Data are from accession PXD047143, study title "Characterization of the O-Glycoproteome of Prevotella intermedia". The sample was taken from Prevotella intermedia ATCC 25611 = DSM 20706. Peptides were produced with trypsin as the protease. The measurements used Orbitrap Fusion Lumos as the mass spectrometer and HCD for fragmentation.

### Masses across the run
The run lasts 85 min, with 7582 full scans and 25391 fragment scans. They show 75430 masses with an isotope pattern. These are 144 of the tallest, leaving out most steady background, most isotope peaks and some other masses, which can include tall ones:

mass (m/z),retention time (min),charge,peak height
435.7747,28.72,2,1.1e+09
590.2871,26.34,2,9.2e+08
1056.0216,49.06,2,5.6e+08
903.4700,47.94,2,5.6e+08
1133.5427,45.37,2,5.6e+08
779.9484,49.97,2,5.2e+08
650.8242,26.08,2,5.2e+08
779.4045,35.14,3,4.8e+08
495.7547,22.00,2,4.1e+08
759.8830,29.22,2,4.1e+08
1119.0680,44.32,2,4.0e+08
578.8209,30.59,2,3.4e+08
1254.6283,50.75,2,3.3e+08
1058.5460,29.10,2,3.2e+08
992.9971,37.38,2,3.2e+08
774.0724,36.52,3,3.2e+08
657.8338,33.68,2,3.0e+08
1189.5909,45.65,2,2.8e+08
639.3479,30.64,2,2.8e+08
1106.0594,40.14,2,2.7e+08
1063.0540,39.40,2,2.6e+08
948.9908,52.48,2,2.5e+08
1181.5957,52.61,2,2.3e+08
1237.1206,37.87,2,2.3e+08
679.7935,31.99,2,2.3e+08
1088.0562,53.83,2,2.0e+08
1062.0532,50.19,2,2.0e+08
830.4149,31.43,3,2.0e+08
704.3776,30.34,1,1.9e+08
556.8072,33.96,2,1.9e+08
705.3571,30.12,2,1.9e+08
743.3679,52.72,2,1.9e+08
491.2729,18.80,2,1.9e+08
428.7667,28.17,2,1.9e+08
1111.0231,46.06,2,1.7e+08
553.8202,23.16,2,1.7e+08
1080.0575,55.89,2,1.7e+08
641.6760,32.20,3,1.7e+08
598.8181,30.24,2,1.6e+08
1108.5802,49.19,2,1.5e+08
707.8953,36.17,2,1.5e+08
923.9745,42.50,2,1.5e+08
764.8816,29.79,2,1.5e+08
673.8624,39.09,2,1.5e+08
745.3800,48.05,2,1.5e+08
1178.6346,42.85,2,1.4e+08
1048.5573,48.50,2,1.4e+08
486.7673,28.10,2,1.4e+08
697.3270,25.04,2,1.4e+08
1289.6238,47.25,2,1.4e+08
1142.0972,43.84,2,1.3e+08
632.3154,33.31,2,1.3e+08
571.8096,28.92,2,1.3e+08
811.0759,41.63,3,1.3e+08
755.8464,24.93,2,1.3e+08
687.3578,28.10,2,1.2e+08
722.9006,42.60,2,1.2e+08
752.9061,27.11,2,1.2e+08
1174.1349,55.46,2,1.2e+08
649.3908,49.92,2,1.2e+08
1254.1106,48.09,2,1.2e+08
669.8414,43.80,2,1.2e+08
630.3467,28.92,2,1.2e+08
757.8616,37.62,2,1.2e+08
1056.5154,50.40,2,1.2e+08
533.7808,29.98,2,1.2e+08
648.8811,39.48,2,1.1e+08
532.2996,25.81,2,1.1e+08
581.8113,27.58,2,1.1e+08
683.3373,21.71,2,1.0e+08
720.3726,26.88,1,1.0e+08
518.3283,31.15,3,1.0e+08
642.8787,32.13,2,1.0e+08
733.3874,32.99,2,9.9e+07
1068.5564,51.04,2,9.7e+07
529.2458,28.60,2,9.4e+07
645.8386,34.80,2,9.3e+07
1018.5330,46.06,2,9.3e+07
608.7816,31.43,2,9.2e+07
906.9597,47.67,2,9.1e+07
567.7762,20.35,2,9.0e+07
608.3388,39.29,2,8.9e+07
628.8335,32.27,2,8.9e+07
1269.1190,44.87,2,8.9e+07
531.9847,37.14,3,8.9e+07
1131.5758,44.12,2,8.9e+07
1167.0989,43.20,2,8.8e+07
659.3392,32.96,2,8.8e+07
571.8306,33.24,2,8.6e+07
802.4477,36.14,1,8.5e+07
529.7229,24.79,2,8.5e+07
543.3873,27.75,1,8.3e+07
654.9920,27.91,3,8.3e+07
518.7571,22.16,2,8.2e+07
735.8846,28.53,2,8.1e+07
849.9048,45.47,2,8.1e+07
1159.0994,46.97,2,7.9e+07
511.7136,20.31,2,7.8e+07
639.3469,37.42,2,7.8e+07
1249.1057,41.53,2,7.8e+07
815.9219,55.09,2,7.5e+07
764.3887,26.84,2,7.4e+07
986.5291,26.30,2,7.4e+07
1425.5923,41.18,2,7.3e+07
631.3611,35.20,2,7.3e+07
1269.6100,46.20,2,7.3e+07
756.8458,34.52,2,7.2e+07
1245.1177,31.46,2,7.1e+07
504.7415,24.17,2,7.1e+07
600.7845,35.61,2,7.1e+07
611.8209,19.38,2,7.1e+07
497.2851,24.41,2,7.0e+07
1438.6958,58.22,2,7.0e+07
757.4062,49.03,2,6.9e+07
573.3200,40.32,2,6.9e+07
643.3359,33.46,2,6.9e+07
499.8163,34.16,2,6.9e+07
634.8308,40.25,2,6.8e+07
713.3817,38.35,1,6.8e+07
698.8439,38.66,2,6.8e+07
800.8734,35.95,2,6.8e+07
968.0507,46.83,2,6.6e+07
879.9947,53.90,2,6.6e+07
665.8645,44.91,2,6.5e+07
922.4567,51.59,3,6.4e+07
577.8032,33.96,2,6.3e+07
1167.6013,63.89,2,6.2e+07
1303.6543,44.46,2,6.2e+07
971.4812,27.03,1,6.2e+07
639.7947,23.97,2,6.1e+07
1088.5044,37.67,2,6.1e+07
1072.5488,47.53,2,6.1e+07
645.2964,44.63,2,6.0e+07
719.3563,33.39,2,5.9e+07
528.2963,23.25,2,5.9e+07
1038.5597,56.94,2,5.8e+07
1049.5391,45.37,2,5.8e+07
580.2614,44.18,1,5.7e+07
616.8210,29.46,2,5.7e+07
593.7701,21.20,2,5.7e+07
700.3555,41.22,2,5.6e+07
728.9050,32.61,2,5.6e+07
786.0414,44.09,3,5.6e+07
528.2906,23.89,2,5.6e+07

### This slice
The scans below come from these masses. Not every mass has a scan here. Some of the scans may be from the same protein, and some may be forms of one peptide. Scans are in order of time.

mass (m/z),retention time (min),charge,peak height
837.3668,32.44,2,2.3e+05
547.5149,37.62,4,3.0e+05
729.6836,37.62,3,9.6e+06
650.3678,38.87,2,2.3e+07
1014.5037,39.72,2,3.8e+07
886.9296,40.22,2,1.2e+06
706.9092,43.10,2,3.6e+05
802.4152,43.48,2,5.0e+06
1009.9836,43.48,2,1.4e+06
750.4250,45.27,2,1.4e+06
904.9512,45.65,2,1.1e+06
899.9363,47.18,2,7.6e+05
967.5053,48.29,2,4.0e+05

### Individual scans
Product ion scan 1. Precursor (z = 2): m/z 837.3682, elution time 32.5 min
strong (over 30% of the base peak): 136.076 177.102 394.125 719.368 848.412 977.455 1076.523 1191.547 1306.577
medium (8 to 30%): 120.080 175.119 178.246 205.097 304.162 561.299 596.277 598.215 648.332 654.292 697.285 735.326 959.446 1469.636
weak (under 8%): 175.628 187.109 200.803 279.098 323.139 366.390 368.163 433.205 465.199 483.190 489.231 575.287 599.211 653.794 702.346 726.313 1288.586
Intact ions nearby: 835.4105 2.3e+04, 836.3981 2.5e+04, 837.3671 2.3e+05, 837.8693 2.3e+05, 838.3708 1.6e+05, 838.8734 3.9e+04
Explained peaks: y1 175.119, y2 304.162, y3 433.205, y4 561.299, y5 648.332, y6 719.368, y7 848.412, y8 977.455, y8^2 489.231, y9 1076.523, y10 1191.547, y10^2 596.277, y11 1306.577, y11^2 653.794, y12 1469.636, y12^2 735.326, b2 205.097, b3 368.163, b4 483.190, b5 598.215, b6 697.285, y6-17 702.346, y8-18 959.446, y12-18^2 726.313, a2 177.102, int YD 279.098, int YDD 394.125, imm(F) 120.080, imm(Y) 136.076, y11^2+i 654.292
ID: GFYDDVEEASKEER
Confidence: 0.99
Alternatives: none found
Protein: M20/M25/M40 family peptidase (PIOMA14_I_1925, A0A0T7AN73)

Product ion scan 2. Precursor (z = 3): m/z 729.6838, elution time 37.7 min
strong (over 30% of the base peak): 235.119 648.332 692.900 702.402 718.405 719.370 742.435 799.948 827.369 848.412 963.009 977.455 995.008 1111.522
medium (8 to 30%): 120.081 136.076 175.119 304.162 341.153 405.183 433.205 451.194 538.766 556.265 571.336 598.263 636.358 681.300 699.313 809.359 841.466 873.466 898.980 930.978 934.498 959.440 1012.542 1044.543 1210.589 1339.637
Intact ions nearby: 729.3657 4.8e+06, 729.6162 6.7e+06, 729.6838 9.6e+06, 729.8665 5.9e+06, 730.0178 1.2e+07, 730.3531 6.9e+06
Relative to scan 1, the neutral mass is about 513.31 Da heavier. Shared peaks include scan 1's y1, y2, y3, y5, y6, y7 and y8. Moved by the same mass: that scan's b2 to 718.405 (b6 here), b5 to 1111.522 (b9 here), b6 to 1210.589 (b10 here).
Explained peaks: y1 175.119, y2 304.162, y3 433.205, y5 648.332, y6 719.370, y7 848.412, y8 977.455, y9^2 538.766, b5 571.336, b6 718.405, b9 1111.522, b9^2 556.265, b10 1210.589, b11 1339.637, imm(F) 120.081, imm(Y) 136.076
ID: IRFPGFYDDVEEASKEER
Confidence: 0.99
Alternatives: none found
Protein: M20/M25/M40 family peptidase (PIOMA14_I_1925, A0A0T7AN73)
Probably mixed in: HPSEFTQVGADM[+15.9949]DVIVLEIDKENRR/4 at m/z 729.37, with b2 235.119, b4 451.194, b5 598.263, b6 699.313, y5 702.402, b7 827.369

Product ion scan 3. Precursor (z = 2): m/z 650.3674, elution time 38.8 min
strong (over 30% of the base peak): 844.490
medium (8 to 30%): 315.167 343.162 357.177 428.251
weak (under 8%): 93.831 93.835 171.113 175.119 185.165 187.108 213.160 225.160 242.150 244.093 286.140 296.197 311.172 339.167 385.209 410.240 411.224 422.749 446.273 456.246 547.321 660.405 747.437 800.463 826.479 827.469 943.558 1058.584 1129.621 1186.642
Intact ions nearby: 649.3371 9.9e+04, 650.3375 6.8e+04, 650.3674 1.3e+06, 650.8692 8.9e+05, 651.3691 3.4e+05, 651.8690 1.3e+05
Explained peaks: y1 175.119, y4 446.273, y5 547.321, y6 660.405, y7 747.437, y8 844.490, y8^2 422.749, y9 943.558, y10 1058.584, y11 1129.621, y12 1186.642, b2 171.113, b3 242.150, b4 357.177, b5 456.246, y8-18 826.479, y8-17 827.469, b4-18 339.167, a5 428.251, int GAD 244.093, int ADV 286.140, int GADV 343.162
ID: IGADVPSITTGLR
Confidence: 0.99
Alternatives: none found
Protein: M20/M25/M40 family peptidase (PIOMA14_I_1925, A0A0T7AN73)

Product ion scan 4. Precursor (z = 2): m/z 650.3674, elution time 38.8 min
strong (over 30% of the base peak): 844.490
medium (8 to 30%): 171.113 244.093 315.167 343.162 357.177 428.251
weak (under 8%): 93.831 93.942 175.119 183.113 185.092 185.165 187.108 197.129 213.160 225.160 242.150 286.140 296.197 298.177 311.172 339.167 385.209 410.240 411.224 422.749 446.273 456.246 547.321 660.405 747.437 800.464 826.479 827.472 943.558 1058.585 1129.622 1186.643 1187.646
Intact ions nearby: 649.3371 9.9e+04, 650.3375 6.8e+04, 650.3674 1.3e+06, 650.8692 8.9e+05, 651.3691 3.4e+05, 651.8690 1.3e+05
Same precursor as scan 3 and at about the same time. Recurring here: that scan's y6, y7, y8, y8^2, y9, y10, y11 and y12.
Explained peaks: y1 175.119, y4 446.273, y5 547.321, y6 660.405, y7 747.437, y8 844.490, y8^2 422.749, y9 943.558, y10 1058.585, y11 1129.622, y12 1186.643, b2 171.113, b3 242.150, b4 357.177, b5 456.246, y8-18 826.479, b4-18 339.167, a5 428.251, int PS 185.092, int VP 197.129, int GAD 244.093, int ADV 286.140, int PSI 298.177, int GADV 343.162, y12+i 1187.646
ID: IGADVPSITTGLR
Confidence: 0.99
Alternatives: none found
Protein: M20/M25/M40 family peptidase (PIOMA14_I_1925, A0A0T7AN73)

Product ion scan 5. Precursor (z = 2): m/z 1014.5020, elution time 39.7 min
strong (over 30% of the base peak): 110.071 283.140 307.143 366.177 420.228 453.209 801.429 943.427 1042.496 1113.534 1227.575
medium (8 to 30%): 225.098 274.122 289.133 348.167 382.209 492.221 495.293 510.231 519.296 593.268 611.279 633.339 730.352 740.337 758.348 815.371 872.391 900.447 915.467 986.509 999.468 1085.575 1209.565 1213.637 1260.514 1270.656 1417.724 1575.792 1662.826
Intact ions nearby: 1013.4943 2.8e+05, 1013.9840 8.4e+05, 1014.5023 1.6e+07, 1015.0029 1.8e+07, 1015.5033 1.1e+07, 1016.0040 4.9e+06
Explained peaks: y2 307.143, y3 420.228, y4 519.296, y5 633.339, y7 801.429, y8 915.467, y9 986.509, y10 1085.575, y12 1213.637, y13 1270.656, y14 1417.724, y16 1575.792, y17 1662.826, y18^2 900.447, b3 366.177, b4 453.209, b5 510.231, b6 611.279, b7 758.348, b8 815.371, b9 872.391, b10 943.427, b11 1042.496, b12 1113.534, b13 1227.575, y2-18 289.133, b3-18 348.167, b5-18 492.221, b6-18 593.268, b7-18 740.337, b13-18 1209.565, a7 730.352, int HS 225.098, int LC[+57.0215] 274.122, int ANP 283.140, int VANP 382.209, int PANVL 495.293, imm(H) 110.071
ID: DLHSGTFGGAVANPANVLC[+57.0215]K
Confidence: 0.99
Alternatives: none found
Protein: M20/M25/M40 family peptidase (PIOMA14_I_1925, A0A0T7AN73)

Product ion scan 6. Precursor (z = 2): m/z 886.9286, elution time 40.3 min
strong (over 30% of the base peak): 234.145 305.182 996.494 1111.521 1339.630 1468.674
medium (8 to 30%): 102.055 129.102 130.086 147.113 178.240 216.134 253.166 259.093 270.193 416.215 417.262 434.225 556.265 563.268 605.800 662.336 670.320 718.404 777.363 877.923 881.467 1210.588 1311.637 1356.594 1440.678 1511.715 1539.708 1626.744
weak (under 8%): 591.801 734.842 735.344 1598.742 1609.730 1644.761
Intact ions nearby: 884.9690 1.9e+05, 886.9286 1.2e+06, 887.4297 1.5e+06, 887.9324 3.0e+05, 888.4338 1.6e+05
Against scan 2, this peptide measures about 414.19 Da lighter. Recurring here: scan 2's b6, b9, b9^2, b10 and b11. Moved by the same mass: scan 2's y5 to 234.145 (y2 here), y6 to 305.182 (y3 here), y7 to 434.225 (y4 here), y8 to 563.268 (y5 here).
Explained peaks: y1 147.113, y2 234.145, y3 305.182, y4 434.225, y5 563.268, y6 662.336, y7 777.363, y12 1356.594, b2 270.193, b3 417.262, b6 718.404, b7 881.467, b8 996.494, b9 1111.521, b9^2 556.265, b10 1210.588, b10^2 605.800, b11 1339.630, b11^2 670.320, b12 1468.674, b12^2 734.842, b13 1539.708, b14 1626.744, y1-18 129.102, y1-17 130.086, y2-18 216.134, y4-18 416.215, b2-17 253.166, b14-17 1609.730, a11 1311.637, a12 1440.678, a13 1511.715, a14 1598.742, p-18^2 877.923, int EE 259.093, imm(E) 102.055, b12^2+i 735.344
ID: IRFPGFYDDVEEASK
Confidence: 0.99
Alternatives: none found
Protein: M20/M25/M40 family peptidase (PIOMA14_I_1925, A0A0T7AN73)

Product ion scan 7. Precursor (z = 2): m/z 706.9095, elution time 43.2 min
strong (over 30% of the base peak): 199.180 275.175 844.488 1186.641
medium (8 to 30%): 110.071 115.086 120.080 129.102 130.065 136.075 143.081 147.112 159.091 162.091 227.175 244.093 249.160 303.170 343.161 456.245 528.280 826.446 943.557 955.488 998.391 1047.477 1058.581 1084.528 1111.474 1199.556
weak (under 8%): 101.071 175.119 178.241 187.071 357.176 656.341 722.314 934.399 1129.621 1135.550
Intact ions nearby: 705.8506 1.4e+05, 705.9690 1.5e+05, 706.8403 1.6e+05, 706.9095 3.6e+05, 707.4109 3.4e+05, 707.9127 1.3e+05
Against scan 3, this peptide measures about 113.08 Da heavier. Recurring here: that scan's y1, y8, y9, y10, y11 and y12.
Explained peaks: y1 175.119, y8 844.488, y9 943.557, y10 1058.581, y11 1129.621, y12 1186.641, b2 227.175, a2 199.180, int GAD 244.093, int GADV 343.161, int IGAD 357.176
ID: LIGADVPSITTGLR
Confidence: 0.90
Alternatives: none found
Protein: M20/M25/M40 family peptidase (PIOMA14_I_1925, A0A0T7AN73)

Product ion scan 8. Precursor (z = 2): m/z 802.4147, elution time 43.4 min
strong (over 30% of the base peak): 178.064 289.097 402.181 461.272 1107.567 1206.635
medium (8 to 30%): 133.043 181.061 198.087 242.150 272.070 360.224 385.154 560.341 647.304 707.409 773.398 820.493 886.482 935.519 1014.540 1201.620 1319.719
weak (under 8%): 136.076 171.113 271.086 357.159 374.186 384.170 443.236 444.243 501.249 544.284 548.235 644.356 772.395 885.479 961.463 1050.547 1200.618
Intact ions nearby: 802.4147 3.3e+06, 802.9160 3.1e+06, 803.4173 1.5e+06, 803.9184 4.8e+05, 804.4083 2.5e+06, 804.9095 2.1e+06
Explained peaks: y4 443.236, y5 544.284, y7 772.395, y8 885.479, b2 171.113, b3 242.150, imm(Y) 136.076
ID: GLAYWQIEVTGPNR
Confidence: 0.90
Alternatives: none found
Protein: M20/M25/M40 family peptidase (PIOMA14_I_1925, A0A0T7AN73)

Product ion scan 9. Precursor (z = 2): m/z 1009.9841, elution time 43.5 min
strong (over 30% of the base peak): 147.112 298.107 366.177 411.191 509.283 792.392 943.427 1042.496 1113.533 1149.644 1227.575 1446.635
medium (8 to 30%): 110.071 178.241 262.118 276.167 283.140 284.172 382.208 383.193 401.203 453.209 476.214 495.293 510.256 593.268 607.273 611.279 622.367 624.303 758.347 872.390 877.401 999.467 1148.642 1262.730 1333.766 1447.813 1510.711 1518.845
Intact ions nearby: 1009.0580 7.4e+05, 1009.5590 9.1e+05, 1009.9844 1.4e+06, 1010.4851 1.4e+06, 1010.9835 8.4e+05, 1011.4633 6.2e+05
Against scan 5, this peptide measures about 9.04 Da lighter. The peaks in common include that scan's b4, b6, b7, b9, b10, b11, b12 and b13. Shifted by that mass: scan 5's y2 to 298.107, y3 to 411.191, y4 to 510.256, y5 to 624.303, y7 to 792.392.
Explained peaks: y1 147.112, y2 298.107, y3 411.191, y4 510.256, y5 624.303, y7 792.392, b3 366.177, b4 453.209, b6 611.279, b7 758.347, b9 872.390, b10 943.427, b11 1042.496, b12 1113.533, b13 1227.575, y5-17 607.273, b6-18 593.268, int FGG 262.118, int ANP 283.140, int VANP 382.208, int PANVL 495.293, imm(H) 110.071
ID: DLHSGTFGGAVANPANVLC[+47.9847]K
Confidence: 0.90
Alternatives: none found
Protein: M20/M25/M40 family peptidase (PIOMA14_I_1925, A0A0T7AN73)

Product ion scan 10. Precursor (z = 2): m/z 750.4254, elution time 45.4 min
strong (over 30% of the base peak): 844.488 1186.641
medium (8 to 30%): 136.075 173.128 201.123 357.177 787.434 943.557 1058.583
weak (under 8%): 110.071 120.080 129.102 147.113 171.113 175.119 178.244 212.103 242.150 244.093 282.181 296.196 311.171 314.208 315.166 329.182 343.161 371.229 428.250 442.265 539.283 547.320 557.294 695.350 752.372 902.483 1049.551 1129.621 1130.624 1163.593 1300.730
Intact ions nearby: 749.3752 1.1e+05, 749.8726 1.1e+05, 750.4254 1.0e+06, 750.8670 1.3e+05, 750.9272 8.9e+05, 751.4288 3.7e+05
Against scan 7, the neutral mass is about 87.03 Da heavier. Recurring here: that scan's y1, y8, y9, y10, y11 and y12. Shifted by that mass: that scan's b2 to 314.208 (b3 here).
Explained peaks: y1 175.119, y5 547.320, y8 844.488, y9 943.557, y10 1058.583, y11 1129.621, y12 1186.641, b2 201.123, b3 314.208, b4 371.229, b5 442.265, b6 557.294, b3-18 296.196, b6-18 539.283, a2 173.128, int IG 171.113, int IGA 242.150, int GAD 244.093, int GADV 343.161, int IGAD 357.177, y11+i 1130.624
ID: SLIGADVPSITTGLR
Confidence: 0.99
Alternatives: none found
Protein: M20/M25/M40 family peptidase (PIOMA14_I_1925, A0A0T7AN73)

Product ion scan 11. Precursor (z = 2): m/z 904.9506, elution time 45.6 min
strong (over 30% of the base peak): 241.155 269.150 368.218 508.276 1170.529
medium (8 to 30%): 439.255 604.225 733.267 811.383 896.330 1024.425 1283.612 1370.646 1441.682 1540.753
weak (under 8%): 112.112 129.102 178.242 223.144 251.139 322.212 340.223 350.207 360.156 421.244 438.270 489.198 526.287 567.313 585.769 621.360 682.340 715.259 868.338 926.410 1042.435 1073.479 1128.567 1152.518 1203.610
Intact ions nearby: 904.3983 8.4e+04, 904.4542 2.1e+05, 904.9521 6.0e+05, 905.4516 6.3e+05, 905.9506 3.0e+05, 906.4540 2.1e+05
Explained peaks: y3 438.270, y4 567.313, y5 682.340, y6 811.383, y7 926.410, y8 1073.479, y9 1170.529, y9^2 585.769, y10 1283.612, y11 1370.646, y12 1441.682, y13 1540.753, b2 269.150, b3 368.218, b4 439.255, b5 526.287, y1-18 129.102, y9-18 1152.518, b2-18 251.139, b3-18 350.207, b4-18 421.244, b5-18 508.276, b6-18 621.360, a2 241.155, a3 340.223, int PFD 360.156, int PFDE 489.198, int PFDED 604.225, int PFDEDE 733.267
ID: [+26.0157]-ELVASIPFDEDEYKK
Confidence: 0.80
Alternatives: other, 0.20
Protein: M20/M25/M40 family peptidase (PIOMA14_I_1925, A0A0T7AN73), if the peptide is right

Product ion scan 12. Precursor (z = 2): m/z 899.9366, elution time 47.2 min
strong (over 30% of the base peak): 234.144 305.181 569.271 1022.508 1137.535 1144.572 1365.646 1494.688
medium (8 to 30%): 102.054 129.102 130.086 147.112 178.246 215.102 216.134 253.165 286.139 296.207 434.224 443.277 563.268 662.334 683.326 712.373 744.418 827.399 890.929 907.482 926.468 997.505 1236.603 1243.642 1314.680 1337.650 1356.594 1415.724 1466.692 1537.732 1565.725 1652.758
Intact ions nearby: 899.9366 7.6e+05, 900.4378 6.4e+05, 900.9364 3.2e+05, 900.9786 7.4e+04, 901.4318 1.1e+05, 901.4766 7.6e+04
Compared with scan 6, the neutral mass is about 26.02 Da heavier. Recurring here: scan 6's y1, y2, y3, y4, y5, y6 and y12. Moved by the same mass: that scan's b2 to 296.207, b3 to 443.277, b6 to 744.418, b7 to 907.482, b8 to 1022.508.
Explained peaks: y1 147.112, y2 234.144, y3 305.181, y4 434.224, y5 563.268, y6 662.334, y12 1356.594, b2 296.207, b3 443.277, b6 744.418, b7 907.482, b8 1022.508, b9 1137.535, b9^2 569.271, b10 1236.603, b11 1365.646, b11^2 683.326, b12 1494.688, b13 1565.725, b14 1652.758, y1-18 129.102, y1-17 130.086, y2-18 216.134, a11 1337.650, a12 1466.692, a13 1537.732, p-18^2 890.929, int DV 215.102, imm(E) 102.054
ID: [+26.0157]-IRFPGFYDDVEEASK
Confidence: 0.65
Alternatives: other, 0.35
Protein: M20/M25/M40 family peptidase (PIOMA14_I_1925, A0A0T7AN73), if the peptide is right

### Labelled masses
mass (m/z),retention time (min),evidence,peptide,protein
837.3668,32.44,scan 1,GFYDDVEEASKEER,M20/M25/M40 family peptidase (A0A0T7AN73)
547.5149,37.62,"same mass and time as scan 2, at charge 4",IRFPGFYDDVEEASKEER,M20/M25/M40 family peptidase (A0A0T7AN73)
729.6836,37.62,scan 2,IRFPGFYDDVEEASKEER,M20/M25/M40 family peptidase (A0A0T7AN73)
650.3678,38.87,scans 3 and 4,IGADVPSITTGLR,M20/M25/M40 family peptidase (A0A0T7AN73)
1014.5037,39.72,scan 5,DLHSGTFGGAVANPANVLC[+57.0215]K,M20/M25/M40 family peptidase (A0A0T7AN73)
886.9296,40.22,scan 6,IRFPGFYDDVEEASK,M20/M25/M40 family peptidase (A0A0T7AN73)
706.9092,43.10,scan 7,LIGADVPSITTGLR,M20/M25/M40 family peptidase (A0A0T7AN73)
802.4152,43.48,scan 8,GLAYWQIEVTGPNR,M20/M25/M40 family peptidase (A0A0T7AN73)
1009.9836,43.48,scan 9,DLHSGTFGGAVANPANVLC[+47.9847]K,M20/M25/M40 family peptidase (A0A0T7AN73)
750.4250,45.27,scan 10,SLIGADVPSITTGLR,M20/M25/M40 family peptidase (A0A0T7AN73)
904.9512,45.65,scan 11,[+26.0157]-ELVASIPFDEDEYKK (uncertain),"M20/M25/M40 family peptidase (A0A0T7AN73), if the peptide is right"
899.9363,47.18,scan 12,[+26.0157]-IRFPGFYDDVEEASK (uncertain),"M20/M25/M40 family peptidase (A0A0T7AN73), if the peptide is right"
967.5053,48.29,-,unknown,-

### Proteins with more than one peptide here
- Scans 1, 2, 3, 4, 5, 6, 7, 8, 9 and 10: 8 peptides of M20/M25/M40 family peptidase (PIOMA14_I_1925, A0A0T7AN73). These scans cover residues 181-229 and 241-258 of its 455 residues. Scans 11 and 12 may belong here too.